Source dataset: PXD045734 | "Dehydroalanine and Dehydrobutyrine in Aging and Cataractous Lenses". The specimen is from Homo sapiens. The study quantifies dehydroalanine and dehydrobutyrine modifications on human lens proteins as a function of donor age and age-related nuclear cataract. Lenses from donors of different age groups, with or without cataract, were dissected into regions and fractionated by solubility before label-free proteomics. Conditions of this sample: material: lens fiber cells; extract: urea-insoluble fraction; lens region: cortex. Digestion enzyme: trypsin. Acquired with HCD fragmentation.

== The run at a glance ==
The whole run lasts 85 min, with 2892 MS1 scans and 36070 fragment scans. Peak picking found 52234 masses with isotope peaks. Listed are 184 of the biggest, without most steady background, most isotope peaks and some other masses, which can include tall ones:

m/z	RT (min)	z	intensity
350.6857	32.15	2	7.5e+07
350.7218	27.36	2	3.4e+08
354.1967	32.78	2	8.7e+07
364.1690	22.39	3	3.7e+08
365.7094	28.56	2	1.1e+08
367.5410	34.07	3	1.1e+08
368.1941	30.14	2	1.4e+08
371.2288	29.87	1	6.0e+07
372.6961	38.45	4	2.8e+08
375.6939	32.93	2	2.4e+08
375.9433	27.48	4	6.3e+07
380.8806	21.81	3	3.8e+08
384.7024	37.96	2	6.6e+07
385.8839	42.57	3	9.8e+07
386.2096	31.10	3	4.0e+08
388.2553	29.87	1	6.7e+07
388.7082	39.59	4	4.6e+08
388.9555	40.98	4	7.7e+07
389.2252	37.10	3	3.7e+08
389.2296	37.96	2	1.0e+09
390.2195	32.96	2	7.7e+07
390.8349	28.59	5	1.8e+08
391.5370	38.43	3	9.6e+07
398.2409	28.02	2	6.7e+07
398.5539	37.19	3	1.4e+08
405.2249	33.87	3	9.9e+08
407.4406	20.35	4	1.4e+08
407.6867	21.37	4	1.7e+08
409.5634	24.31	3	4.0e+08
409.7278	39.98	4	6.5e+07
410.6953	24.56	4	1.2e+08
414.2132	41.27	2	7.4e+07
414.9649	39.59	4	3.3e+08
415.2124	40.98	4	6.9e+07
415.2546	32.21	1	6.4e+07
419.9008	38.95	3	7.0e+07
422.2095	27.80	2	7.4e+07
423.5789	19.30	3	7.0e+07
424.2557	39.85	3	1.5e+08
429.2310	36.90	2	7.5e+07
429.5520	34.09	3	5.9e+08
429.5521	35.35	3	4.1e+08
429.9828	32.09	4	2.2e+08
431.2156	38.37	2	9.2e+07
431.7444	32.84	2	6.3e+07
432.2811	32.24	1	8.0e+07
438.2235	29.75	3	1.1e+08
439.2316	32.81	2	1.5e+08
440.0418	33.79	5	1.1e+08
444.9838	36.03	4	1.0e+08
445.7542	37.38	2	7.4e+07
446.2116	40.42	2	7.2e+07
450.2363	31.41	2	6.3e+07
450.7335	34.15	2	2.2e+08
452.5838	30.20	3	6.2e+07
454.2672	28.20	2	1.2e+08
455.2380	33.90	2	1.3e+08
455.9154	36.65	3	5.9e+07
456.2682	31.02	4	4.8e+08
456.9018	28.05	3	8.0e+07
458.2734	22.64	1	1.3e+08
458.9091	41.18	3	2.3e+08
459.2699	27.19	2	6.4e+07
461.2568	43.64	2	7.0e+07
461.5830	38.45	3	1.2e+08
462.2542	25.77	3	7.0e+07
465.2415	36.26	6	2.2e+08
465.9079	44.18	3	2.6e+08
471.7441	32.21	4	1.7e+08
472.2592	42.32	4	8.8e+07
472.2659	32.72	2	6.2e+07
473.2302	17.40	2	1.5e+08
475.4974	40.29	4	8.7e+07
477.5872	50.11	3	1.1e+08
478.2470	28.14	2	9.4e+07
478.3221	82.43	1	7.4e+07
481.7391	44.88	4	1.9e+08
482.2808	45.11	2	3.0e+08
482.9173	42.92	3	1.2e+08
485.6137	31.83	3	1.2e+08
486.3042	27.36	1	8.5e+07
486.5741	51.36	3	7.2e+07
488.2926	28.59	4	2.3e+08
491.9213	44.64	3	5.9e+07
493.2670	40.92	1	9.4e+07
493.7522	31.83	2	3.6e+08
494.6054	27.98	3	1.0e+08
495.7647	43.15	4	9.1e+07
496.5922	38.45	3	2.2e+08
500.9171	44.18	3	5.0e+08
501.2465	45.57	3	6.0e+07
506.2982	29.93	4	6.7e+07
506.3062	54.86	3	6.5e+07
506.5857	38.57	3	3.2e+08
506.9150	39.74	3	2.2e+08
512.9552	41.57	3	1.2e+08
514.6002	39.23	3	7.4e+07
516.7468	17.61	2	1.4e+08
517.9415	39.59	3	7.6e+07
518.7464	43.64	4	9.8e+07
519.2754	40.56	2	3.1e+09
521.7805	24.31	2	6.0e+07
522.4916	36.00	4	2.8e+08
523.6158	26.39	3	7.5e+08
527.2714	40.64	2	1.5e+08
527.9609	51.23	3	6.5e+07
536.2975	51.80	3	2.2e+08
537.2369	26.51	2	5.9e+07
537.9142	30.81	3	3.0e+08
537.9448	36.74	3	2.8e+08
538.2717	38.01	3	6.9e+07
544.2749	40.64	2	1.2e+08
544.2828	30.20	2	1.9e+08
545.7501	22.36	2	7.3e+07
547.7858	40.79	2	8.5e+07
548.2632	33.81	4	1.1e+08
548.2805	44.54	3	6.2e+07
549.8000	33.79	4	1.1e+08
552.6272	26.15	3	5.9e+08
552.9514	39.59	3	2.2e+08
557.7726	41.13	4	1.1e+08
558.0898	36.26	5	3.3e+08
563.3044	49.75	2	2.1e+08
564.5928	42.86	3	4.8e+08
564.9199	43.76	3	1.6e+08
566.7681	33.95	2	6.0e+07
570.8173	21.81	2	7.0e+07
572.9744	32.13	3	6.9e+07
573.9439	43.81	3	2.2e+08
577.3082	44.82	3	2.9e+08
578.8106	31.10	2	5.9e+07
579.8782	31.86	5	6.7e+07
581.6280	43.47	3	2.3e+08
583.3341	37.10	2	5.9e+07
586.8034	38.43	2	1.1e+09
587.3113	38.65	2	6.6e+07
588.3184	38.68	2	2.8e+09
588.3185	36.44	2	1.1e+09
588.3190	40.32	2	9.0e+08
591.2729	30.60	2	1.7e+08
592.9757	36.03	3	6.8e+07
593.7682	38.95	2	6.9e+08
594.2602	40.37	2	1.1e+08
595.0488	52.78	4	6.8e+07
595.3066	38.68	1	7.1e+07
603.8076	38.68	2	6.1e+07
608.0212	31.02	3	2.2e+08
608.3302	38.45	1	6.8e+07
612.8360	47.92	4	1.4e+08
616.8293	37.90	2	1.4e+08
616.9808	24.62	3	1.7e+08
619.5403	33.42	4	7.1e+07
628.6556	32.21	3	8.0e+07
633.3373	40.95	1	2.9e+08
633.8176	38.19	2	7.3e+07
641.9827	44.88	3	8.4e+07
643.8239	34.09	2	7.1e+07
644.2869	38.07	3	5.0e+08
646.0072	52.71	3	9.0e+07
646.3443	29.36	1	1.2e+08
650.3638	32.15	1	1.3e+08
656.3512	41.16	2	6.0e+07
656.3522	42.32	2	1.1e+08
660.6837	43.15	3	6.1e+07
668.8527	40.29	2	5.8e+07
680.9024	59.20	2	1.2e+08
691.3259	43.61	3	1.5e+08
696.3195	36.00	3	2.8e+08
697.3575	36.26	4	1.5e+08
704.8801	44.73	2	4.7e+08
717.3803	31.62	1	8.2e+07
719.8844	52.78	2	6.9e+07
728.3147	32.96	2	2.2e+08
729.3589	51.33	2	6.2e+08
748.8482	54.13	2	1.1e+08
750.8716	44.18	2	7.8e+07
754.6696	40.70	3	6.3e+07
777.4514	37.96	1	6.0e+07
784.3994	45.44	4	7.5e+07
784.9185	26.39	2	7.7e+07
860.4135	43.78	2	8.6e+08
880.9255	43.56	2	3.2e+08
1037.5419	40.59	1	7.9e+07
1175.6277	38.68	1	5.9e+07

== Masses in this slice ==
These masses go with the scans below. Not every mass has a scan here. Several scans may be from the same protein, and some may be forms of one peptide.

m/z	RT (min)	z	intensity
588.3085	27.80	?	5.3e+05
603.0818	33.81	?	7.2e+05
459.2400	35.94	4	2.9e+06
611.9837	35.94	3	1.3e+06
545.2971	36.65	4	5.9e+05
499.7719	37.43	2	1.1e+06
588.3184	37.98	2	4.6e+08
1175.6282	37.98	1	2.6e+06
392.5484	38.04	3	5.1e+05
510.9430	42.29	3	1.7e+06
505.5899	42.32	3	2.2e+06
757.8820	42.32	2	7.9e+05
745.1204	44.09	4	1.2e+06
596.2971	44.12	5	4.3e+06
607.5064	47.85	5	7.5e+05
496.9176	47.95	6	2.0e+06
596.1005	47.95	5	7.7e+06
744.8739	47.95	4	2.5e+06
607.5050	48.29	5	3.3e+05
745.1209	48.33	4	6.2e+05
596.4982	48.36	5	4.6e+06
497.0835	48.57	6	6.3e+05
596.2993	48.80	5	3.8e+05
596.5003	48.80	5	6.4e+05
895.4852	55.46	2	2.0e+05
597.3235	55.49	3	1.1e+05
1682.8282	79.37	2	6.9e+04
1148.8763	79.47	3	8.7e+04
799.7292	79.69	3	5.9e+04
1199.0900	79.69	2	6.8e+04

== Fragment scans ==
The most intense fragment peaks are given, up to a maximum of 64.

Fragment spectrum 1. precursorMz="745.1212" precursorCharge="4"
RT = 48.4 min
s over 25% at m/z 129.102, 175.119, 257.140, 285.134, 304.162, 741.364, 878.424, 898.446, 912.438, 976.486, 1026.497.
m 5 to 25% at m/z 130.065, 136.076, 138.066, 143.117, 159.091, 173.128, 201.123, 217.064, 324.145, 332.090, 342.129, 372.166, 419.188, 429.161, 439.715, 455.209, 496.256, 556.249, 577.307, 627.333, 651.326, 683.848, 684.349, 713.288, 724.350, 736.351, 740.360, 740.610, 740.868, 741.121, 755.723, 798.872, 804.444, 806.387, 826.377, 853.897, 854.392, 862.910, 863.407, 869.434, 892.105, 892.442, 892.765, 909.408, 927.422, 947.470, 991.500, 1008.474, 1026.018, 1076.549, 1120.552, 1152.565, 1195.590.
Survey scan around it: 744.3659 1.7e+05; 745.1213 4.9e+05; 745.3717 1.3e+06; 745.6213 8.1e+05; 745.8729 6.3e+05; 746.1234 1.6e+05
Identified fragments: 175.119 = y1 | 304.162 = y2 | 419.188 = y3 | 556.249 = y4 | 684.349 = y5 | 741.364 = y6 | 878.424 = y7 | 439.715 = y7++ | 991.500 = y8 | 496.256 = y8++ | 1120.552 = y9 | 683.848 = y11++ | 798.872 = y13++ | 862.910 = y14++ | 912.438 = y15++ | 976.486 = y16++ | 651.326 = y16+++ | 1026.018 = y17++ | 1076.549 = y18++ | 755.723 = y19+++ | 869.434 = y22+++ | 898.446 = y23+++ | 947.470 = y24+++ | 285.134 = b2 | 372.166 = b3 | 713.288 = b6 | 826.377 = b7 | 927.422 = b8 | 1026.497 = b9 | 627.333 = b11++ | 806.387 = b14++ | 892.105 = b23+++ | 853.897 = y14-H2O++ | 854.392 = y14-NH3++ | 909.408 = b8-H2O | 455.209 = b8-H2O++ | 1008.474 = b9-H2O | 740.360 = b13-NH3++ | 257.140 = a2 | 740.610 = parent-H2O++++ | 740.868 = parent-NH3++++ | 173.128 = internal-TV-CO | 201.123 = internal-TV | 342.129 = internal-PED | 429.161 = internal-SPED | 741.121 = parent-NH3++++ iso1 | 863.407 = y14++ iso1 | 892.442 = b23+++ iso1
Proposed sequence: HFSPEDLTVKVQDDFVEIHGKHN[Deamidated]ER
Estimated confidence: 99%
From: Alpha-crystallin A chain (CRYAA, P02489)

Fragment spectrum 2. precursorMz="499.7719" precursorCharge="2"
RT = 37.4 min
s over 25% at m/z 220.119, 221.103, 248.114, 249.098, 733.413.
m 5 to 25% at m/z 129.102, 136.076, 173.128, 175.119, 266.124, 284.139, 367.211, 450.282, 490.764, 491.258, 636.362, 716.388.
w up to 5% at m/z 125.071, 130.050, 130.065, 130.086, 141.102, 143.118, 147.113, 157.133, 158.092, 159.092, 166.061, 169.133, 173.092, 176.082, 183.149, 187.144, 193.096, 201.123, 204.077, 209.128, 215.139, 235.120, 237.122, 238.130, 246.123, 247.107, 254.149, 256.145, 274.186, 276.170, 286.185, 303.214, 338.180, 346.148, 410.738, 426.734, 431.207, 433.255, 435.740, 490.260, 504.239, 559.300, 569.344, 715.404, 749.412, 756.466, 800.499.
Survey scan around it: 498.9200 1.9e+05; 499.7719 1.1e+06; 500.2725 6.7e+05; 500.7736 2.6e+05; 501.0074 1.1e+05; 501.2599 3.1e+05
Identified fragments: 175.119 = y1 | 303.214 = y2 | 450.282 = y3 | 636.362 = y4 | 733.413 = y5 | 367.211 = y5++ | 435.740 = y6++ | 266.124 = b2 | 158.092 = y1-NH3 | 286.185 = y2-NH3 | 433.255 = y3-NH3 | 716.388 = y5-NH3 | 248.114 = b2-H2O | 249.098 = b2-NH3 | 346.148 = b3-NH3 | 238.130 = a2 | 490.764 = parent-H2O++ | 491.258 = parent-NH3++ | 235.120 = internal-HP | 256.145 = internal-PW-CO | 276.170 = internal-FK | 284.139 = internal-PW | 431.207 = internal-PWF | 559.300 = internal-PWFK | 159.092 = imm. W
Proposed sequence: QHPWFKR
Estimated confidence: 99%
From: Alpha-crystallin A chain (CRYAA, P02489)

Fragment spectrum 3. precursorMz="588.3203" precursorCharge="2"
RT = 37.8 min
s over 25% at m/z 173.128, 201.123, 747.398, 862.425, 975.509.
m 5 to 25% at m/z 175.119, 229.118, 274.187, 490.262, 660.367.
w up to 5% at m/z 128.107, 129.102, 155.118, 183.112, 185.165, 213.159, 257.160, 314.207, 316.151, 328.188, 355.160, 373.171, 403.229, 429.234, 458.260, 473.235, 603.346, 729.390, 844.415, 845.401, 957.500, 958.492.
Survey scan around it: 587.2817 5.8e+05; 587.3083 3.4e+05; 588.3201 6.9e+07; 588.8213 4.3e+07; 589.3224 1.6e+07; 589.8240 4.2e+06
Identified fragments: 175.119 = y1 | 274.187 = y2 | 403.229 = y3 | 490.262 = y4 | 603.346 = y5 | 660.367 = y6 | 747.398 = y7 | 862.425 = y8 | 975.509 = y9 | 201.123 = b2 | 314.207 = b3 | 429.234 = b4 | 257.160 = y2-NH3 | 473.235 = y4-NH3 | 729.390 = y7-H2O | 844.415 = y8-H2O | 845.401 = y8-NH3 | 957.500 = y9-H2O | 183.112 = b2-H2O | 173.128 = a2 | 185.165 = internal-VL-CO | 213.159 = internal-VL | 229.118 = internal-LD | 316.151 = internal-LDS | 328.188 = internal-VLD | 373.171 = internal-LDSG
Proposed sequence: TVLDSGISEVR
Estimated confidence: 99%
From: Alpha-crystallin A chain (CRYAA, P02489)

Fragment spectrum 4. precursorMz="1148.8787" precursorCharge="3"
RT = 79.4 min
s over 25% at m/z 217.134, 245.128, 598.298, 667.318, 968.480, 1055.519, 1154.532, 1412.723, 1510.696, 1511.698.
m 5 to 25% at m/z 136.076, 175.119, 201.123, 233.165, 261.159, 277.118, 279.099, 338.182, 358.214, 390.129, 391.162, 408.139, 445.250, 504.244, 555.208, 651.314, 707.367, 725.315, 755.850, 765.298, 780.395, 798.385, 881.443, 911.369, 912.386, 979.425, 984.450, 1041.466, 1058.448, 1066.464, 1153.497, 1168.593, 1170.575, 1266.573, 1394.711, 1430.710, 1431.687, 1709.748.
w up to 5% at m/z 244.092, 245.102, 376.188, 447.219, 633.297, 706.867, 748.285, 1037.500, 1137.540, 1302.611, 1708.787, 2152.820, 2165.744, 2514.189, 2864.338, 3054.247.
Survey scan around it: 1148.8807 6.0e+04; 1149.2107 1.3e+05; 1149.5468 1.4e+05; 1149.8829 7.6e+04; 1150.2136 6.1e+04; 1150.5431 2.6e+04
Identified fragments: 175.119 = y1 | 338.182 = y2 | 598.298 = y4 | 765.298 = y5 | 979.425 = y7 | 1066.464 = y8 | 1153.497 = y9 | 1266.573 = y10 | 1510.696 = y12 | 755.850 = y12++ | 261.159 = b2 | 376.188 = b3 | 504.244 = b4 | 651.314 = b5 | 798.385 = b6 | 984.450 = b8 | 1041.466 = b9 | 1154.532 = b10 | 1708.787 = b14 | 667.318 = y5-H3PO4 | 780.395 = y6-H3PO4 | 881.443 = y7-H3PO4 | 968.480 = y8-H3PO4 | 1055.519 = y9-H3PO4 | 1168.593 = y10-H3PO4 | 1412.723 = y12-H3PO4 | 706.867 = y12-H3PO4++ | 633.297 = b5-H2O | 1137.540 = b10-NH3 | 233.165 = a2 | 201.123 = internal-LS | 217.134 = internal-PF-CO | 244.092 = internal-DQ | 245.128 = internal-PF | 277.118 = internal-FE | 279.099 = internal-YD | 358.214 = internal-LPF | 390.129 = internal-EYD-H2O | 391.162 = internal-FDQ | 408.139 = internal-EYD | 555.208 = internal-FEYD | 136.076 = imm. Y | 1511.698 = y12 iso1
Proposed sequence: LFDQFFGEGLFEYDLLPFLSSTIS[Phospho]PYYR
Estimated confidence: 99%
From: Alpha-crystallin A chain (CRYAA, P02489)

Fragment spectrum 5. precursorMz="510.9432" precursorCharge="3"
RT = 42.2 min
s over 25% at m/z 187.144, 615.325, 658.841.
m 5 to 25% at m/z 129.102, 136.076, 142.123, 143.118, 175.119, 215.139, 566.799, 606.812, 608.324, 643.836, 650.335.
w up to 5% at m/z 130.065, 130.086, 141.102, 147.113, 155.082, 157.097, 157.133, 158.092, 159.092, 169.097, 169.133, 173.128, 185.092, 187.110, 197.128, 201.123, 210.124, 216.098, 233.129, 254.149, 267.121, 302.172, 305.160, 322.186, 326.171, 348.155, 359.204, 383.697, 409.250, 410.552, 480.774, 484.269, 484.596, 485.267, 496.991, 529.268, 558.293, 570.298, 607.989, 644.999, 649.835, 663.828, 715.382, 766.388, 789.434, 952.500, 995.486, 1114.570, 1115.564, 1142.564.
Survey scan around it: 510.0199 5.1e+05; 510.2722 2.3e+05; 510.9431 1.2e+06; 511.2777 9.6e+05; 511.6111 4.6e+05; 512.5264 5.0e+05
Identified fragments: 175.119 = y1 | 322.186 = y2 | 485.267 = y7++ | 566.799 = y8++ | 615.325 = y9++ | 410.552 = y9+++ | 658.841 = y10++ | 715.382 = y11++ | 215.139 = b2 | 302.172 = b3 | 158.092 = y1-NH3 | 305.160 = y2-NH3 | 789.434 = y6-NH3 | 952.500 = y7-NH3 | 1114.570 = y8-H2O | 1115.564 = y8-NH3 | 606.812 = y9-NH3++ | 649.835 = y10-H2O++ | 197.128 = b2-H2O | 187.144 = a2 | 157.097 = internal-SP-CO | 173.128 = internal-IS-CO | 185.092 = internal-SP | 201.123 = internal-IS | 216.098 = internal-QS | 348.155 = internal-SPY | 136.076 = imm. Y
Proposed sequence: TISPYYRQSLFR
Estimated confidence: 99%
From: Alpha-crystallin A chain (CRYAA, P02489)

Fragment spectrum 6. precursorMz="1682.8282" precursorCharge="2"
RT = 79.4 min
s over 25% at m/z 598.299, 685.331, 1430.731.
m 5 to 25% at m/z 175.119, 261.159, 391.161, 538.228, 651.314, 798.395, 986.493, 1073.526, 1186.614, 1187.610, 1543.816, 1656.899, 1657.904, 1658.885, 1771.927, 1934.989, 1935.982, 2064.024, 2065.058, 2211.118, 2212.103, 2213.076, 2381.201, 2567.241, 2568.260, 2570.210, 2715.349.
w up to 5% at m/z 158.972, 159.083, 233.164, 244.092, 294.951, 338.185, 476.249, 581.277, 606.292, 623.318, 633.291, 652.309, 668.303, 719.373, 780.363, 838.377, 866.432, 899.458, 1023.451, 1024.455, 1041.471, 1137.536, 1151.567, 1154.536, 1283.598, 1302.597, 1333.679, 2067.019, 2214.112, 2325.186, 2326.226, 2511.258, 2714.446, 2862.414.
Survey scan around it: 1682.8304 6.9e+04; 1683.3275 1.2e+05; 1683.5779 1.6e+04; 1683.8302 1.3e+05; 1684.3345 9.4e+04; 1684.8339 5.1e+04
Against scan 4, this peptide measures about 79.97 Da lighter. Recurring here: that scan's b2, b5, b9, y1, y2 and y4. Moved by the same mass: that scan's y5 to 685.331, y7 to 899.458, y8 to 986.493, y9 to 1073.526, y10 to 1186.614.
Identified fragments: 175.119 = y1 | 338.185 = y2 | 598.299 = y4 | 685.331 = y5 | 899.458 = y7 | 986.493 = y8 | 1073.526 = y9 | 1186.614 = y10 | 1333.679 = y11 | 1430.731 = y12 | 1543.816 = y13 | 1656.899 = y14 | 1771.927 = y15 | 1934.989 = y16 | 2064.024 = y17 | 2211.118 = y18 | 2381.201 = y20 | 261.159 = b2 | 651.314 = b5 | 1041.471 = b9 | 2567.241 = b22 | 581.277 = y4-NH3 | 668.303 = y5-NH3 | 838.377 = b7-NH3 | 1023.451 = b9-H2O | 1283.598 = b11-H2O | 233.164 = a2 | 623.318 = a5 | 244.092 = internal-DQ | 391.161 = internal-FDQ | 538.228 = internal-FDQF | 1187.610 = y10 iso1 | 1657.904 = y14 iso1 | 1935.982 = y16 iso1 | 2212.103 = y18 iso1 | 2568.260 = b22 iso1
Proposed sequence: LFDQFFGEGLFEYDLLPFLSSTISPYYR
Estimated confidence: 99%
From: Alpha-crystallin A chain (CRYAA, P02489)

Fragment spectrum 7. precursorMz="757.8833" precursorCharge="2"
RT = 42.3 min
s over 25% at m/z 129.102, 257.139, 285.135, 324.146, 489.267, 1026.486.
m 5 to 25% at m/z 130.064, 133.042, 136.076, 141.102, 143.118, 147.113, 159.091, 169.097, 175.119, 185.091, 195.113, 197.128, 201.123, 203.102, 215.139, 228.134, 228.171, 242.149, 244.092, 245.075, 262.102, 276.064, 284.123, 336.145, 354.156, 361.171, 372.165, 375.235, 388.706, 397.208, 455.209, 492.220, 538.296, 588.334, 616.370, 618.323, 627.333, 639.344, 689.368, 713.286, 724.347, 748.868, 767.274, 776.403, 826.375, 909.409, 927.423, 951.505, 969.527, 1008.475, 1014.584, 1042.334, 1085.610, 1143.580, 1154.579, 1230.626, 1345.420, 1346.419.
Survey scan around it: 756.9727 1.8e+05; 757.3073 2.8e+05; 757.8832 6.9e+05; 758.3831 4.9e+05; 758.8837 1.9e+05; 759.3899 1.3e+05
Compared with scan 1, the neutral mass is about 1462.70 Da lighter. Recurring here: that scan's b2, b3, b6, b7, b8, b9 and b11++.
Identified fragments: 262.102 = y2 | 361.171 = y3 | 489.267 = y4 | 588.334 = y5 | 1143.580 = y10 | 1230.626 = y11 | 285.135 = b2 | 372.165 = b3 | 713.286 = b6 | 826.375 = b7 | 927.423 = b8 | 1026.486 = b9 | 1154.579 = b10 | 627.333 = b11++ | 244.092 = y2-H2O | 245.075 = y2-NH3 | 354.156 = b3-H2O | 909.409 = b8-H2O | 455.209 = b8-H2O++ | 1008.475 = b9-H2O | 618.323 = b11-H2O++ | 257.139 = a2 | 748.868 = parent-H2O++ | 185.091 = internal-SP | 197.128 = internal-LT-H2O | 201.123 = internal-TV | 215.139 = internal-LT | 228.134 = internal-VQ | 228.171 = internal-VK
Proposed sequence: HFSPEDLTVKVQD
Estimated confidence: 99%
From: Alpha-crystallin A chain (CRYAA, P02489)

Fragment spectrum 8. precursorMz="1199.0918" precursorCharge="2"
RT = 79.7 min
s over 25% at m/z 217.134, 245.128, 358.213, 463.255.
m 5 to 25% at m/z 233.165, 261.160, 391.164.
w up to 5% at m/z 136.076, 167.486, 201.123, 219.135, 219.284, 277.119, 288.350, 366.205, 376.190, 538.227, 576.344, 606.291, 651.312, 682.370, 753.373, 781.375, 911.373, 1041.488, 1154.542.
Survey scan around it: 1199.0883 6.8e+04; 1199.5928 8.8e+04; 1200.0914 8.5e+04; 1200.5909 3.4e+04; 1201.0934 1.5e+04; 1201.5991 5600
Relative to scan 6, this peptide measures about 967.47 Da lighter. Shared peaks include that scan's b2, b5 and b9. Shifted by that mass: that scan's y10 to 219.135 (y2 here), y11 to 366.205 (y3 here), y12 to 463.255 (y4 here), y13 to 576.344 (y5 here).
Identified fragments: 219.135 = y2 | 366.205 = y3 | 463.255 = y4 | 576.344 = y5 | 261.160 = b2 | 376.190 = b3 | 651.312 = b5 | 1041.488 = b9 | 1154.542 = b10 | 201.123 = y2-H2O | 781.375 = b6-NH3 | 233.165 = a2 | 358.213 = internal-LPF | 391.164 = internal-FDQ | 136.076 = imm. Y
Proposed sequence: LFDQFFGEGLFEYDLLPFLS
Estimated confidence: 90%
From: Alpha-crystallin A chain (CRYAA, P02489)

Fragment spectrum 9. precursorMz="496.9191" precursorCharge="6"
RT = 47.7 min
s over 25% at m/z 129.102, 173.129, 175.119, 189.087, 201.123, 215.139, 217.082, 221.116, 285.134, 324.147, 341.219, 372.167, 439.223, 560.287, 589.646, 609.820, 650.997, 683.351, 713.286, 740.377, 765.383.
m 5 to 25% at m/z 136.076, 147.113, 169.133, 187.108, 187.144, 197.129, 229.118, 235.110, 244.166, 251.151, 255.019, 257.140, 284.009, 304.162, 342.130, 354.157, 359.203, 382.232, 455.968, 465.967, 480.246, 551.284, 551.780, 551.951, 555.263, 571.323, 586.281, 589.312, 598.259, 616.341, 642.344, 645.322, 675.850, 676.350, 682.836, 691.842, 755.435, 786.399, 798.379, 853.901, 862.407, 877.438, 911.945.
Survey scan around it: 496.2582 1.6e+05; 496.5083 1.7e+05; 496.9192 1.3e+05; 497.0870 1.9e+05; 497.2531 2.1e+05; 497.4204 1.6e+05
Against scan 1, the neutral mass is about 0.98 Da lighter. Shared peaks include that scan's b2, b3, b6, y1 and y2. Moved by the same mass, divided by the ion's charge: that scan's y4 to 555.263, y5 to 683.351, y6 to 740.377, y7 to 877.438, y7++ to 439.223.
Identified fragments: 175.119 = y1 | 304.162 = y2 | 555.263 = y4 | 683.351 = y5 | 740.377 = y6 | 877.438 = y7 | 439.223 = y7++ | 560.287 = y9++ | 609.820 = y10++ | 798.379 = y13++ | 862.407 = y14++ | 911.945 = y15++ | 650.997 = y16+++ | 285.134 = b2 | 372.167 = b3 | 235.110 = b4++ | 598.259 = b5 | 713.286 = b6 | 551.284 = y9-H2O++ | 853.901 = y14-NH3++ | 354.157 = b3-H2O | 257.140 = a2 | 173.129 = internal-TV-CO | 187.144 = internal-LT-CO | 197.129 = internal-LT-H2O | 201.123 = internal-TV | 215.139 = internal-LT | 229.118 = internal-DL | 251.151 = internal-IH | 342.130 = internal-PED
Proposed sequence: HFSPEDLTVKVQDDFVEIHGKHNER
Estimated confidence: 99%
From: Alpha-crystallin A chain (CRYAA, P02489)

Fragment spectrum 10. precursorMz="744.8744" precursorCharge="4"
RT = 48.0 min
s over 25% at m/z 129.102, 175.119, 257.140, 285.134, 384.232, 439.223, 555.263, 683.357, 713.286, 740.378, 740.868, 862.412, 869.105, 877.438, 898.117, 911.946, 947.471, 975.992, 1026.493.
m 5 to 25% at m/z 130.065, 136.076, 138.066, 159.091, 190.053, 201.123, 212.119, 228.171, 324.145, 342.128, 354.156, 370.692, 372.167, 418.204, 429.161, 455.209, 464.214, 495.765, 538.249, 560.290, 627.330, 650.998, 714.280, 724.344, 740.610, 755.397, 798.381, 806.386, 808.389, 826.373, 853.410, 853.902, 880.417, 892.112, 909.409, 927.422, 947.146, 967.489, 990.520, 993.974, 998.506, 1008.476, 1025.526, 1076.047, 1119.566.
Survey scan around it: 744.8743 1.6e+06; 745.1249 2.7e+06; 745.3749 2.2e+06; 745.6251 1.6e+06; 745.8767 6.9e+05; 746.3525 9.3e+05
The same neutral mass as scan 9, at another charge and at about the same time. Shared peaks include scan 9's y6, y7, y7++, y9++, y13++, y14++, y15++ and y16+++.
Identified fragments: 175.119 = y1 | 418.204 = y3 | 555.263 = y4 | 683.357 = y5 | 740.378 = y6 | 370.692 = y6++ | 877.438 = y7 | 439.223 = y7++ | 990.520 = y8 | 495.765 = y8++ | 1119.566 = y9 | 560.290 = y9++ | 740.868 = y12++ | 798.381 = y13++ | 862.412 = y14++ | 911.946 = y15++ | 975.992 = y16++ | 650.998 = y16+++ | 1025.526 = y17++ | 1076.047 = y18++ | 755.397 = y19+++ | 869.105 = y22+++ | 898.117 = y23+++ | 947.146 = y24+++ | 285.134 = b2 | 372.167 = b3 | 713.286 = b6 | 826.373 = b7 | 927.422 = b8 | 464.214 = b8++ | 1026.493 = b9 | 627.330 = b11++ | 806.386 = b14++ | 993.974 = b17++ | 853.410 = y14-H2O++ | 853.902 = y14-NH3++ | 354.156 = b3-H2O | 909.409 = b8-H2O | 455.209 = b8-H2O++ | 1008.476 = b9-H2O | 257.140 = a2 | 740.610 = parent-NH3++++ | 201.123 = internal-TV | 228.171 = internal-VK | 342.128 = internal-PED | 429.161 = internal-SPED
Proposed sequence: HFSPEDLTVKVQDDFVEIHGKHNER
Estimated confidence: 99%
From: Alpha-crystallin A chain (CRYAA, P02489)

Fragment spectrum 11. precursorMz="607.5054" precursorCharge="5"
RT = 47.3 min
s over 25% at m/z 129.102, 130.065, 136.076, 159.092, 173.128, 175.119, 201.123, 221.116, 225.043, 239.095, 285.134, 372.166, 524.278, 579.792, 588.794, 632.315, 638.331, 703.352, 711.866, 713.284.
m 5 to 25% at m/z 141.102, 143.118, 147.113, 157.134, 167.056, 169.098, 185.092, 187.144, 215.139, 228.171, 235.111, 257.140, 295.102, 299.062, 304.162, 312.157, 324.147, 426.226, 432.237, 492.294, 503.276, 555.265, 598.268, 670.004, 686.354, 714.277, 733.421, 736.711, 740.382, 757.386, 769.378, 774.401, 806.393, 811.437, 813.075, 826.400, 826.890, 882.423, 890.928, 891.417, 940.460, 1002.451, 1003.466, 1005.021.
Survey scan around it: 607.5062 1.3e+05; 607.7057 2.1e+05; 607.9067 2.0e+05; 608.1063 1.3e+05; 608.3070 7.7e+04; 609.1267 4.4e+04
Relative to scan 9, this peptide measures about 57.02 Da heavier. Shared peaks include that scan's b3, b4++, b5, b6, y1, y2, y4 and y6. Shifted by that mass, divided by the ion's charge: that scan's y9++ to 588.794, y10++ to 638.331, y13++ to 826.890, y14++ to 890.928, y15++ to 940.460.
Identified fragments: 175.119 = y1 | 304.162 = y2 | 555.265 = y4 | 740.382 = y6 | 312.157 = y7+++ | 524.278 = y8++ | 588.794 = y9++ | 638.331 = y10++ | 711.866 = y11++ | 769.378 = y12++ | 826.890 = y13++ | 890.928 = y14++ | 940.460 = y15++ | 670.004 = y16+++ | 736.711 = y18+++ | 774.401 = y19+++ | 285.134 = b2 | 372.166 = b3 | 235.111 = b4++ | 598.268 = b5 | 713.284 = b6 | 806.393 = b14++ | 579.792 = y9-H2O++ | 703.352 = y11-NH3++ | 882.423 = y14-NH3++ | 257.140 = a2 | 173.128 = internal-TV-CO | 185.092 = internal-SP | 187.144 = internal-LT-CO | 201.123 = internal-TV | 215.139 = internal-LT | 228.171 = internal-VK
Proposed sequence: HFSPEDLTVKVQDDFVEIH[Carbamidomethyl]GKHNER
Estimated confidence: 60%
Runners-up: HFSPEDLTVKVQDDFVEIHGK[Carbamidomethyl]HNER, 10%
From: Alpha-crystallin A chain (CRYAA, P02489), if the peptide is right

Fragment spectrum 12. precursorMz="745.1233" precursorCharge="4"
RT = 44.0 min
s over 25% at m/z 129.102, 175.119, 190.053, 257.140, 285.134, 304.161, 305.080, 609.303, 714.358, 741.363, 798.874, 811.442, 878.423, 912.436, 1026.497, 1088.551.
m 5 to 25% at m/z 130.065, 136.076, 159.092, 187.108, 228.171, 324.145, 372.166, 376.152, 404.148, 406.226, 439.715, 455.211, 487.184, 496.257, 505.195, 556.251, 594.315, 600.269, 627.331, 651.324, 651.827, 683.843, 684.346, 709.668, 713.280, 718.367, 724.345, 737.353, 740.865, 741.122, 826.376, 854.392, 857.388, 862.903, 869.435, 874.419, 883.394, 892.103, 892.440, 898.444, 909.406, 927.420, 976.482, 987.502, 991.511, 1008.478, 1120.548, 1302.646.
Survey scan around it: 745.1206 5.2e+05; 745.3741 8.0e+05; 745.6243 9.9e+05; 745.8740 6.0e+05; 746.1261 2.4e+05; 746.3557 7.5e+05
The same precursor as scan 1, but 4 min earlier. The peaks in common include that scan's y11++, y13++, y14++, y15++, y16++, y16+++, y22+++ and y23+++.
Identified fragments: 175.119 = y1 | 304.161 = y2 | 556.251 = y4 | 684.346 = y5 | 741.363 = y6 | 878.423 = y7 | 439.715 = y7++ | 991.511 = y8 | 496.257 = y8++ | 1120.548 = y9 | 683.843 = y11++ | 798.874 = y13++ | 862.903 = y14++ | 912.436 = y15++ | 976.482 = y16++ | 651.324 = y16+++ | 869.435 = y22+++ | 898.444 = y23+++ | 285.134 = b2 | 372.166 = b3 | 826.376 = b7 | 927.420 = b8 | 1026.497 = b9 | 627.331 = b11++ | 892.103 = b23+++ | 854.392 = y14-NH3++ | 909.406 = b8-H2O | 455.211 = b8-H2O++ | 1008.478 = b9-H2O | 257.140 = a2 | 740.865 = parent-NH3++++ | 228.171 = internal-VK | 741.122 = parent-NH3++++ iso1 | 892.440 = b23+++ iso1
Proposed sequence: HFSPEDLTVKVQDDFVEIHGKHN[Deamidated]ER
Estimated confidence: 99%
From: Alpha-crystallin A chain (CRYAA, P02489)

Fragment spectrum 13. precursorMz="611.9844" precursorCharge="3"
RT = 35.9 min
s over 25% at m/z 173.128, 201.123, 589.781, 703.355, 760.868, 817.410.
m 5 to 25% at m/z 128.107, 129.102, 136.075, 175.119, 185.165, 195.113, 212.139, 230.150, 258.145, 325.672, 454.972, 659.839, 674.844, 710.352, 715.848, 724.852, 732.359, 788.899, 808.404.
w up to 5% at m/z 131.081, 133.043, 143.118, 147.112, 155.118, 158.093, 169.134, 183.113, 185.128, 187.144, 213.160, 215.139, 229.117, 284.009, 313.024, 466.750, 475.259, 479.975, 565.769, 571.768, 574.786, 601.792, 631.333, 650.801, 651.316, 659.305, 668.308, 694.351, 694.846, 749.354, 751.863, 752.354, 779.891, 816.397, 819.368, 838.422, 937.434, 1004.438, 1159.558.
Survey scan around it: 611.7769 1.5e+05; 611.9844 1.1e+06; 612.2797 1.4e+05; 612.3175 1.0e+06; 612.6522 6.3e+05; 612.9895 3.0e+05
Identified fragments: 147.112 = y1 | 475.259 = y3 | 466.750 = y7++ | 574.786 = y9++ | 631.333 = y10++ | 659.839 = y11++ | 703.355 = y12++ | 760.868 = y13++ | 817.410 = y14++ | 201.123 = b2 | 129.102 = y1-H2O | 659.305 = y5-H2O | 816.397 = y6-NH3 | 694.351 = y12-H2O++ | 694.846 = y12-NH3++ | 751.863 = y13-H2O++ | 752.354 = y13-NH3++ | 808.404 = y14-H2O++ | 183.113 = b2-H2O | 173.128 = a2 | 185.165 = internal-VL-CO | 213.160 = internal-VL | 229.117 = internal-LD | 258.145 = internal-SGI
Proposed sequence: TVLDSGISEVRSDRD[Carbamidomethyl]K
Estimated confidence: 70%
From: Alpha-crystallin A chain (CRYAA, P02489), if the peptide is right

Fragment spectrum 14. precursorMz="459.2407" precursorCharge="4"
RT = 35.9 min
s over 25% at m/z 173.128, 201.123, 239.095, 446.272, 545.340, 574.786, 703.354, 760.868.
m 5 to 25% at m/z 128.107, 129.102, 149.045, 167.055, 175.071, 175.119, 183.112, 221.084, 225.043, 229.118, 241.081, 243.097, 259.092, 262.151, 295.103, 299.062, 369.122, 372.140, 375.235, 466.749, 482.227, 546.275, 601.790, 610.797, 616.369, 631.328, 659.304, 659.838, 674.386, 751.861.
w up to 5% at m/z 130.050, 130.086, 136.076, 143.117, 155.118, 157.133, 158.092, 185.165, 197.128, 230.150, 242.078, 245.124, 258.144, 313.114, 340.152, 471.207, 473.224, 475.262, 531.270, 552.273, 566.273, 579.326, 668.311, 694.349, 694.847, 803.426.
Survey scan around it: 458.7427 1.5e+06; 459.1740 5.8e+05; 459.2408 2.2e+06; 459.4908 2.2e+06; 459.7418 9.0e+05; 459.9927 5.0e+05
Identified fragments: 475.262 = y3 | 466.749 = y7++ | 531.270 = y8++ | 574.786 = y9++ | 631.328 = y10++ | 659.838 = y11++ | 703.354 = y12++ | 760.868 = y13++ | 201.123 = b2 | 129.102 = y1-H2O | 130.086 = y1-NH3 | 659.304 = y5-H2O | 566.273 = y9-NH3++ | 694.349 = y12-H2O++ | 694.847 = y12-NH3++ | 751.861 = y13-H2O++ | 183.112 = b2-H2O | 173.128 = a2 | 229.118 = internal-LD | 258.144 = internal-SGI
Proposed sequence: TVLDSGISEVRSDRD[Carbamidomethyl]K
Estimated confidence: 65%
From: Alpha-crystallin A chain (CRYAA, P02489), if the peptide is right

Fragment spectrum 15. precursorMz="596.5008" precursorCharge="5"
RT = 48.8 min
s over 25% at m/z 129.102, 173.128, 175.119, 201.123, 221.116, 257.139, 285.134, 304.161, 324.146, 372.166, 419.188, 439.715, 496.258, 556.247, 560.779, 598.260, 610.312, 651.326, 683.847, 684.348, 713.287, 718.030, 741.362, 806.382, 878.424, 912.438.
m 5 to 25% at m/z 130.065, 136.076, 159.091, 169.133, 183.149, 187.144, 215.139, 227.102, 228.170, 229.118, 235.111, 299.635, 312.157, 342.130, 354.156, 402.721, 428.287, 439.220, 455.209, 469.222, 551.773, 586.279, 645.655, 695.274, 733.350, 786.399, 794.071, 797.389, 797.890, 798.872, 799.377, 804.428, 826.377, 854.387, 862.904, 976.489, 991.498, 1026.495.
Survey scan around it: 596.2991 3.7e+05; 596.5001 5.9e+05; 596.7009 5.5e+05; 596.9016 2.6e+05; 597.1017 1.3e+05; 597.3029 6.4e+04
Identified fragments: 175.119 = y1 | 304.161 = y2 | 419.188 = y3 | 556.247 = y4 | 684.348 = y5 | 741.362 = y6 | 878.424 = y7 | 439.715 = y7++ | 991.498 = y8 | 496.258 = y8++ | 560.779 = y9++ | 610.312 = y10++ | 683.847 = y11++ | 798.872 = y13++ | 862.904 = y14++ | 912.438 = y15++ | 976.489 = y16++ | 651.326 = y16+++ | 718.030 = y18+++ | 794.071 = y20+++ | 285.134 = b2 | 372.166 = b3 | 469.222 = b4 | 235.111 = b4++ | 598.260 = b5 | 299.635 = b5++ | 713.287 = b6 | 826.377 = b7 | 1026.495 = b9 | 806.382 = b14++ | 551.773 = y9-H2O++ | 854.387 = y14-NH3++ | 354.156 = b3-H2O | 695.274 = b6-H2O | 455.209 = b8-H2O++ | 797.389 = b14-H2O++ | 257.139 = a2 | 173.128 = internal-TV-CO | 187.144 = internal-LT-CO | 201.123 = internal-TV | 215.139 = internal-LT | 227.102 = internal-PE | 228.170 = internal-VK | 229.118 = internal-DL | 342.130 = internal-PED | 428.287 = internal-TVKV | 797.890 = b14-H2O++ iso1 | 799.377 = y13++ iso1
Proposed sequence: HFSPEDLTVKVQDDFVEIHGKHN[Deamidated]ER selected as M+1
Estimated confidence: 90%
From: Alpha-crystallin A chain (CRYAA, P02489)

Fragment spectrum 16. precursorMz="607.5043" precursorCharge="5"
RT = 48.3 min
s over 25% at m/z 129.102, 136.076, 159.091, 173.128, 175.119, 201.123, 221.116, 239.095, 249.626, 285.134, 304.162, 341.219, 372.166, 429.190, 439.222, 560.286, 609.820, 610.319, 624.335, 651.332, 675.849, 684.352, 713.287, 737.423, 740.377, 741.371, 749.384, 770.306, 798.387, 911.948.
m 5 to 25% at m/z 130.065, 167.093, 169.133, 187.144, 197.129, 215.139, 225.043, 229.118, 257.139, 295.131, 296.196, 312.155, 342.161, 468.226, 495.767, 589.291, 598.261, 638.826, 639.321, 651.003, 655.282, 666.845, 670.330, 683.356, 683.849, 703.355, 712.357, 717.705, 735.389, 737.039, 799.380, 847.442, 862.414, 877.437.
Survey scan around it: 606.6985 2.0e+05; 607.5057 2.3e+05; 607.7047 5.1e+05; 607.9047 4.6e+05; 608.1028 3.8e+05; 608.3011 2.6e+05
Identified fragments: 175.119 = y1 | 304.162 = y2 | 683.356 = y5 | 740.377 = y6 | 877.437 = y7 | 439.222 = y7++ | 495.767 = y8++ | 560.286 = y9++ | 609.820 = y10++ | 798.387 = y13++ | 862.414 = y14++ | 911.948 = y15++ | 651.003 = y16+++ | 717.705 = y18+++ | 342.161 = b2 | 429.190 = b3 | 655.282 = b5 | 770.306 = b6 | 167.093 = a1 | 610.319 = y10++ iso1 | 651.332 = y16+++ iso1
Proposed sequence: [Carbamidomethyl]-HFSPEDLTVKVQDDFVEIHGKHNER
Estimated confidence: 40%
Runners-up: HFSPEDLTVK[Carbamidomethyl]VQDDFVEIHGKHNER, 20%; HFSPE[Carbamidomethyl]DLTVKVQDDFVEIHGKHNER, 5%
From: Alpha-crystallin A chain (CRYAA, P02489), if the peptide is right

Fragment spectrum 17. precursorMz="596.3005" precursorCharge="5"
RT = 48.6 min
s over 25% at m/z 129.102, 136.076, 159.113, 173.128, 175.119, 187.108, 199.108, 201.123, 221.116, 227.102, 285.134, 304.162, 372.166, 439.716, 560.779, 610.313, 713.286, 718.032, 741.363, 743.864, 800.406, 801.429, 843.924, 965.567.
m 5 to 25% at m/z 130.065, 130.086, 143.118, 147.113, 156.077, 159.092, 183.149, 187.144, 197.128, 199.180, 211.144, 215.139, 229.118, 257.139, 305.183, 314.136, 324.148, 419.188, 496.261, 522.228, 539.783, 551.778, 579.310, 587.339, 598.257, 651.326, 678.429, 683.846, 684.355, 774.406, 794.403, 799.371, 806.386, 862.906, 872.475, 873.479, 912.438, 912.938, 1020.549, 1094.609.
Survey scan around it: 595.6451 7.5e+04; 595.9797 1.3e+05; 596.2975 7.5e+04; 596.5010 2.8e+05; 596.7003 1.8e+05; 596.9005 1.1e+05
The same neutral mass as scan 12, in a different charge state, but 5 min later. Shared peaks include that scan's y2, y6, y7++, y8++, y11++, y14++, y15++ and y16+++.
Identified fragments: 175.119 = y1 | 304.162 = y2 | 419.188 = y3 | 741.363 = y6 | 439.716 = y7++ | 496.261 = y8++ | 560.779 = y9++ | 610.313 = y10++ | 683.846 = y11++ | 862.906 = y14++ | 912.438 = y15++ | 651.326 = y16+++ | 718.032 = y18+++ | 285.134 = b2 | 372.166 = b3 | 598.257 = b5 | 713.286 = b6 | 806.386 = b14++ | 551.778 = y9-H2O++ | 257.139 = a2 | 314.136 = internal-SPE | 912.938 = y15++ iso1
Proposed sequence: HFSPEDLTVKVQDDFVEIHGKHN[Deamidated]ER
Estimated confidence: 98%
From: Alpha-crystallin A chain (CRYAA, P02489)

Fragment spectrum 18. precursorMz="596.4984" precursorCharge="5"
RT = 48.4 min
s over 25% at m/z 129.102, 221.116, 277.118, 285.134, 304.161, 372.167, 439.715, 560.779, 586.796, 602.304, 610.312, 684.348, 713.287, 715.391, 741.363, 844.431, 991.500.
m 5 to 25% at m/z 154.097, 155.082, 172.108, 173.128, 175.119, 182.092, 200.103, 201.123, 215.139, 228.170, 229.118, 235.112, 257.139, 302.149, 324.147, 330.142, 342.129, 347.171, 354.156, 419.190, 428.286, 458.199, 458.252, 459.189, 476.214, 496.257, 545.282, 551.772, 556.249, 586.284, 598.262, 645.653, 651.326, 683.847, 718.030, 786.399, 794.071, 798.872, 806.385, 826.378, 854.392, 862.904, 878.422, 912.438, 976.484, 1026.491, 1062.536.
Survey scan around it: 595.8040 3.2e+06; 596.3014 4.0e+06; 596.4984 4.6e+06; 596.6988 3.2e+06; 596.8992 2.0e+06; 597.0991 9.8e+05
Identified fragments: 175.119 = y1 | 304.161 = y2 | 419.190 = y3 | 556.249 = y4 | 684.348 = y5 | 741.363 = y6 | 878.422 = y7 | 439.715 = y7++ | 991.500 = y8 | 496.257 = y8++ | 560.779 = y9++ | 610.312 = y10++ | 683.847 = y11++ | 798.872 = y13++ | 862.904 = y14++ | 912.438 = y15++ | 976.484 = y16++ | 651.326 = y16+++ | 718.030 = y18+++ | 794.071 = y20+++ | 285.134 = b2 | 372.167 = b3 | 235.112 = b4++ | 598.262 = b5 | 713.287 = b6 | 826.378 = b7 | 1026.491 = b9 | 806.385 = b14++ | 551.772 = y9-H2O++ | 854.392 = y14-NH3++ | 354.156 = b3-H2O | 257.139 = a2 | 173.128 = internal-TV-CO | 201.123 = internal-TV | 215.139 = internal-LT | 228.170 = internal-VK | 229.118 = internal-DL | 342.129 = internal-PED | 428.286 = internal-TVKV
Proposed sequence: HFSPEDLTVKVQDDFVEIHGKHN[Deamidated]ER selected as M+1
Estimated confidence: 90%
From: Alpha-crystallin A chain (CRYAA, P02489)

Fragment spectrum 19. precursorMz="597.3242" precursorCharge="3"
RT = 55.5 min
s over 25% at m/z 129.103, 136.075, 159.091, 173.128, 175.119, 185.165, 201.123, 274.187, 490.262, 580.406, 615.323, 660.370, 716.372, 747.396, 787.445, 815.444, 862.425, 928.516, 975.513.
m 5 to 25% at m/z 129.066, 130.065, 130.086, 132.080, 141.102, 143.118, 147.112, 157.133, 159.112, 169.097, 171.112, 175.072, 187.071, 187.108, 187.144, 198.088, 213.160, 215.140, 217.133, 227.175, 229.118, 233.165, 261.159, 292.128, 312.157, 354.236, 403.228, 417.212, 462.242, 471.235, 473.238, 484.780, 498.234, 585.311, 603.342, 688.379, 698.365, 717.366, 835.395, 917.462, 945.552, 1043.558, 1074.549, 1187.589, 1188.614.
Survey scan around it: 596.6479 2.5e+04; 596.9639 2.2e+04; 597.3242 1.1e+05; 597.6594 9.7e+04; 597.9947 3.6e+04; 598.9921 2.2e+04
Against scan 3, the neutral mass is about 614.32 Da heavier. Recurring here: that scan's y2, y3, y4, y5, y6, y7, y8 and y9. Moved by the same mass: scan 3's b2 to 815.444 (b7 here), b3 to 928.516 (b8 here), b4 to 1043.558 (b9 here).
Identified fragments: 175.119 = y1 | 274.187 = y2 | 403.228 = y3 | 490.262 = y4 | 603.342 = y5 | 660.370 = y6 | 747.396 = y7 | 862.425 = y8 | 975.513 = y9 | 312.157 = b3 | 615.323 = b5 | 716.372 = b6 | 815.444 = b7 | 928.516 = b8 | 1043.558 = b9 | 1187.589 = b11 | 473.238 = y4-NH3 | 787.445 = y14-H2O++ | 698.365 = b6-H2O | 585.311 = b11-H2O++ | 688.379 = a6 | 143.118 = internal-GI-CO | 171.112 = internal-GI | 173.128 = internal-SL-CO | 185.165 = internal-VL-CO | 201.123 = internal-SL | 213.160 = internal-VL | 229.118 = internal-LD | 233.165 = internal-LF-CO | 261.159 = internal-LF
Proposed sequence: [Gln->pyro-Glu]-QSLFRTVLDSGISEVR
Estimated confidence: 99%
From: Alpha-crystallin A chain (CRYAA, P02489)

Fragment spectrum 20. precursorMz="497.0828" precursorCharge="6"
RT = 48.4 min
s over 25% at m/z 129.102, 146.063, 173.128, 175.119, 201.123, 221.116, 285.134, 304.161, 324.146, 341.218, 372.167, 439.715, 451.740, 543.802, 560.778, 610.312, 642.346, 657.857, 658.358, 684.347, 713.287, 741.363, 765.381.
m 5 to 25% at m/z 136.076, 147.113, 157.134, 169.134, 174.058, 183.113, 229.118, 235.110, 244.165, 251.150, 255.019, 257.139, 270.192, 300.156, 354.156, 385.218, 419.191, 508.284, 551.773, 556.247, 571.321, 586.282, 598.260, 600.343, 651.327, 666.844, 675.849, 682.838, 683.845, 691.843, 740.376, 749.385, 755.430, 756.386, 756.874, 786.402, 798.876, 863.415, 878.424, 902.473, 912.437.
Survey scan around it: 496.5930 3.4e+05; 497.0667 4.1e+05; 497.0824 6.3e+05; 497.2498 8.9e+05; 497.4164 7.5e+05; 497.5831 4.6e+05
Same neutral mass as scan 1, at another charge and at about the same time. Recurring here: scan 1's y5, y6, y7, y7++, y11++, y13++, y15++ and y16+++.
Identified fragments: 175.119 = y1 | 304.161 = y2 | 419.191 = y3 | 556.247 = y4 | 684.347 = y5 | 741.363 = y6 | 878.424 = y7 | 439.715 = y7++ | 560.778 = y9++ | 610.312 = y10++ | 683.845 = y11++ | 798.876 = y13++ | 912.437 = y15++ | 651.327 = y16+++ | 285.134 = b2 | 372.167 = b3 | 235.110 = b4++ | 598.260 = b5 | 713.287 = b6 | 765.381 = b20+++ | 551.773 = y9-H2O++ | 354.156 = b3-H2O | 257.139 = a2 | 173.128 = internal-TV-CO | 183.113 = internal-TV-H2O | 201.123 = internal-TV | 229.118 = internal-DL | 251.150 = internal-IH
Proposed sequence: HFSPEDLTVKVQDDFVEIHGKHN[Deamidated]ER
Estimated confidence: 99%
From: Alpha-crystallin A chain (CRYAA, P02489)

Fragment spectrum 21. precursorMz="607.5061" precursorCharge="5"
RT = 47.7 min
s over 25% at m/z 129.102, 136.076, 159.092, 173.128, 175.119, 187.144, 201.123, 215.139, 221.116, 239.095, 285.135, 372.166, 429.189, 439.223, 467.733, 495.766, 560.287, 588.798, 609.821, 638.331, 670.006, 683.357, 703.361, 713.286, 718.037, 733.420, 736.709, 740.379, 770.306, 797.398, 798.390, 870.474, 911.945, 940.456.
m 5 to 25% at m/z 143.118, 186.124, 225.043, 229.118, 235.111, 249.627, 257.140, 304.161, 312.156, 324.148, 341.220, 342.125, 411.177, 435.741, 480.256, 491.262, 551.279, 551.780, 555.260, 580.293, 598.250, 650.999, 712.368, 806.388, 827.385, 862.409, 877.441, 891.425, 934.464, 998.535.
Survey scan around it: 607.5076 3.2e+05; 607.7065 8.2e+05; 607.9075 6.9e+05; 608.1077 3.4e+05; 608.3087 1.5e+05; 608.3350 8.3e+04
Relative to scan 9, this peptide measures about 57.02 Da heavier. The peaks in common include scan 9's y7, y7++, y9++, y10++, y13++, y14++, y15++ and y16+++. Shifted by that mass: that scan's b3 to 429.189, b6 to 770.306.
Identified fragments: 175.119 = y1 | 304.161 = y2 | 555.260 = y4 | 683.357 = y5 | 740.379 = y6 | 877.441 = y7 | 439.223 = y7++ | 495.766 = y8++ | 560.287 = y9++ | 609.821 = y10++ | 798.390 = y13++ | 862.409 = y14++ | 911.945 = y15++ | 650.999 = y16+++ | 429.189 = b3 | 770.306 = b6 | 551.279 = y9-H2O++ | 324.148 = b2-H2O | 411.177 = b3-H2O | 551.780 = y9-H2O++ iso1
Proposed sequence: [Carbamidomethyl]-HFSPEDLTVKVQDDFVEIHGKHNER
Estimated confidence: 60%
Runners-up: HFSPEDLTVK[Carbamidomethyl]VQDDFVEIHGKHNER, 5%
From: Alpha-crystallin A chain (CRYAA, P02489), if the peptide is right

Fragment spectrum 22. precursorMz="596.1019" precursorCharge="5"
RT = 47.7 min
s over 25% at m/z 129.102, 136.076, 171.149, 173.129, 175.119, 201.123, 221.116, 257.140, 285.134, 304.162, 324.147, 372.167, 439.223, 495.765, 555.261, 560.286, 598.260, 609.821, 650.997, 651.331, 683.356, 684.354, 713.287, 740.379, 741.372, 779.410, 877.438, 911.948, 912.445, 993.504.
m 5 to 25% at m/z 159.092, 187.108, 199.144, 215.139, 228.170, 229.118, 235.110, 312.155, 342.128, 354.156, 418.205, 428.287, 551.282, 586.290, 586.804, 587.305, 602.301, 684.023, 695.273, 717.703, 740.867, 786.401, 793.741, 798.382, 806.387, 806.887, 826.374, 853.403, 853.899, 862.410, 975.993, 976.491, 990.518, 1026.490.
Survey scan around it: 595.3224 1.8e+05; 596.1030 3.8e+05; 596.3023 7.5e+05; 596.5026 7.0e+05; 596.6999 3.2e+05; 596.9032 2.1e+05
The same neutral mass as scan 9, in a different charge state and at about the same time. Shared peaks include scan 9's y7, y7++, y9++, y10++, y13++, y14++, y15++ and y16+++.
Identified fragments: 175.119 = y1 | 304.162 = y2 | 418.205 = y3 | 555.261 = y4 | 683.356 = y5 | 740.379 = y6 | 877.438 = y7 | 439.223 = y7++ | 990.518 = y8 | 495.765 = y8++ | 560.286 = y9++ | 609.821 = y10++ | 740.867 = y12++ | 798.382 = y13++ | 862.410 = y14++ | 911.948 = y15++ | 975.993 = y16++ | 650.997 = y16+++ | 684.023 = y17+++ | 717.703 = y18+++ | 793.741 = y20+++ | 285.134 = b2 | 372.167 = b3 | 235.110 = b4++ | 598.260 = b5 | 713.287 = b6 | 826.374 = b7 | 1026.490 = b9 | 806.387 = b14++ | 551.282 = y9-H2O++ | 853.403 = y14-H2O++ | 853.899 = y14-NH3++ | 354.156 = b3-H2O | 695.273 = b6-H2O | 257.140 = a2 | 173.129 = internal-TV-CO | 201.123 = internal-TV | 215.139 = internal-LT | 228.170 = internal-VK | 229.118 = internal-DL | 342.128 = internal-PED | 428.287 = internal-TVKV | 651.331 = y16+++ iso1 | 806.887 = b14++ iso1 | 912.445 = y15++ iso1 | 976.491 = y16++ iso1
Proposed sequence: HFSPEDLTVKVQDDFVEIHGKHNER
Estimated confidence: 99%
From: Alpha-crystallin A chain (CRYAA, P02489)

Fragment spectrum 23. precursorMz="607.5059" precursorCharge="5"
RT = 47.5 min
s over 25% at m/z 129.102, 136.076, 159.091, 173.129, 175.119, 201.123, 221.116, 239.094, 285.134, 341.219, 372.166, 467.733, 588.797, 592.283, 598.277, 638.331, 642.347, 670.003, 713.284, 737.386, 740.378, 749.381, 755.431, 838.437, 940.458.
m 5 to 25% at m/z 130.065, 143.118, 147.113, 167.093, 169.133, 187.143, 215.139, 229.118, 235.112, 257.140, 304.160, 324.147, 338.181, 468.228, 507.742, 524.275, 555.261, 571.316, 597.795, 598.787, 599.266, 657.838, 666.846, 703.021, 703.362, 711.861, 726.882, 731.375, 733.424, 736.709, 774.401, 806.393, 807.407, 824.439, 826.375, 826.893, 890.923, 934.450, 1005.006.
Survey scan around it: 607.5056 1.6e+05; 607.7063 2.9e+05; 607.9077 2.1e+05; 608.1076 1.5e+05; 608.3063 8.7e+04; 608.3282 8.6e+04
Compared with scan 22, the neutral mass is about 57.02 Da heavier. Recurring here: scan 22's b4++, b6, b7, b14++, y1, y2, y4 and y6. Moved by the same mass, divided by the ion's charge: that scan's y7 to 934.450, y7++ to 467.733, y8++ to 524.275, y9++ to 588.797, y10++ to 638.331.
Identified fragments: 175.119 = y1 | 304.160 = y2 | 555.261 = y4 | 740.378 = y6 | 934.450 = y7 | 467.733 = y7++ | 524.275 = y8++ | 588.797 = y9++ | 638.331 = y10++ | 711.861 = y11++ | 826.893 = y13++ | 890.923 = y14++ | 940.458 = y15++ | 670.003 = y16+++ | 703.021 = y17+++ | 736.709 = y18+++ | 774.401 = y19+++ | 285.134 = b2 | 372.166 = b3 | 235.112 = b4++ | 713.284 = b6 | 826.375 = b7 | 806.393 = b14++ | 703.362 = y11-NH3++ | 257.140 = a2 | 173.129 = internal-TV-CO | 187.143 = internal-LT-CO | 201.123 = internal-TV | 215.139 = internal-LT | 229.118 = internal-DL
Proposed sequence: HFSPEDLTVKVQDDFVEIH[Carbamidomethyl]GKHNER
Estimated confidence: 70%
From: Alpha-crystallin A chain (CRYAA, P02489), if the peptide is right

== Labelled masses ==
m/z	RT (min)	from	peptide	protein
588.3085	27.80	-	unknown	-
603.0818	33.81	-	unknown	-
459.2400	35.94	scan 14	TVLDSGISEVRSDRD[Carbamidomethyl]K (uncertain)	CRYAA, if the peptide is right
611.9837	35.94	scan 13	TVLDSGISEVRSDRD[Carbamidomethyl]K (uncertain)	CRYAA, if the peptide is right
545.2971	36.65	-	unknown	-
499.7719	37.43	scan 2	QHPWFKR	CRYAA
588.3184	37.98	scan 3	TVLDSGISEVR	CRYAA
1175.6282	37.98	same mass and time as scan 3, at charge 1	TVLDSGISEVR	CRYAA
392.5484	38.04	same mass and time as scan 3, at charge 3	TVLDSGISEVR	CRYAA
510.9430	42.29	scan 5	TISPYYRQSLFR	CRYAA
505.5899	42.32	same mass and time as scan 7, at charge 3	HFSPEDLTVKVQD	CRYAA
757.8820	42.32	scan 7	HFSPEDLTVKVQD	CRYAA
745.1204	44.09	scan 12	HFSPEDLTVKVQDDFVEIHGKHN[Deamidated]ER	CRYAA
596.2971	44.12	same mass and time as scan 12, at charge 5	HFSPEDLTVKVQDDFVEIHGKHN[Deamidated]ER	CRYAA
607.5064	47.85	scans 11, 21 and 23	HFSPEDLTVKVQDDFVEIH[Carbamidomethyl]GKHNER (uncertain)	CRYAA, if the peptide is right
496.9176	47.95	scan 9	HFSPEDLTVKVQDDFVEIHGKHNER	CRYAA
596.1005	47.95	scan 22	HFSPEDLTVKVQDDFVEIHGKHNER	CRYAA
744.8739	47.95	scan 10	HFSPEDLTVKVQDDFVEIHGKHNER	CRYAA
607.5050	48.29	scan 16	[Carbamidomethyl]-HFSPEDLTVKVQDDFVEIHGKHNER (only a guess)	CRYAA, if the peptide is right
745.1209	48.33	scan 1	HFSPEDLTVKVQDDFVEIHGKHN[Deamidated]ER	CRYAA
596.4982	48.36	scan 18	HFSPEDLTVKVQDDFVEIHGKHN[Deamidated]ER selected as M+1	CRYAA
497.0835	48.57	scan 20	HFSPEDLTVKVQDDFVEIHGKHN[Deamidated]ER	CRYAA
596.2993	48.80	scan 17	HFSPEDLTVKVQDDFVEIHGKHN[Deamidated]ER	CRYAA
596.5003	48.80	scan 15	HFSPEDLTVKVQDDFVEIHGKHN[Deamidated]ER selected as M+1	CRYAA
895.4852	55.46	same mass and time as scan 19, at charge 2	[Gln->pyro-Glu]-QSLFRTVLDSGISEVR	CRYAA
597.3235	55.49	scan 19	[Gln->pyro-Glu]-QSLFRTVLDSGISEVR	CRYAA
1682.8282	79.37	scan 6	LFDQFFGEGLFEYDLLPFLSSTISPYYR	CRYAA
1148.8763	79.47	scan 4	LFDQFFGEGLFEYDLLPFLSSTIS[Phospho]PYYR	CRYAA
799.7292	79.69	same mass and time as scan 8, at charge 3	LFDQFFGEGLFEYDLLPFLS	CRYAA
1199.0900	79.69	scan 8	LFDQFFGEGLFEYDLLPFLS	CRYAA

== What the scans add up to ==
- Scans 1, 2, 3, 4, 5, 6, 7, 8, 9, 10, 12, 15, 17, 18, 19, 20 and 22: 8 peptides of Alpha-crystallin A chain (CRYAA, P02489). These scans cover residues 6-12, 22-65 and 79-103 of its 173 residues. Scans 11, 13, 14, 16, 21 and 23 may belong here too.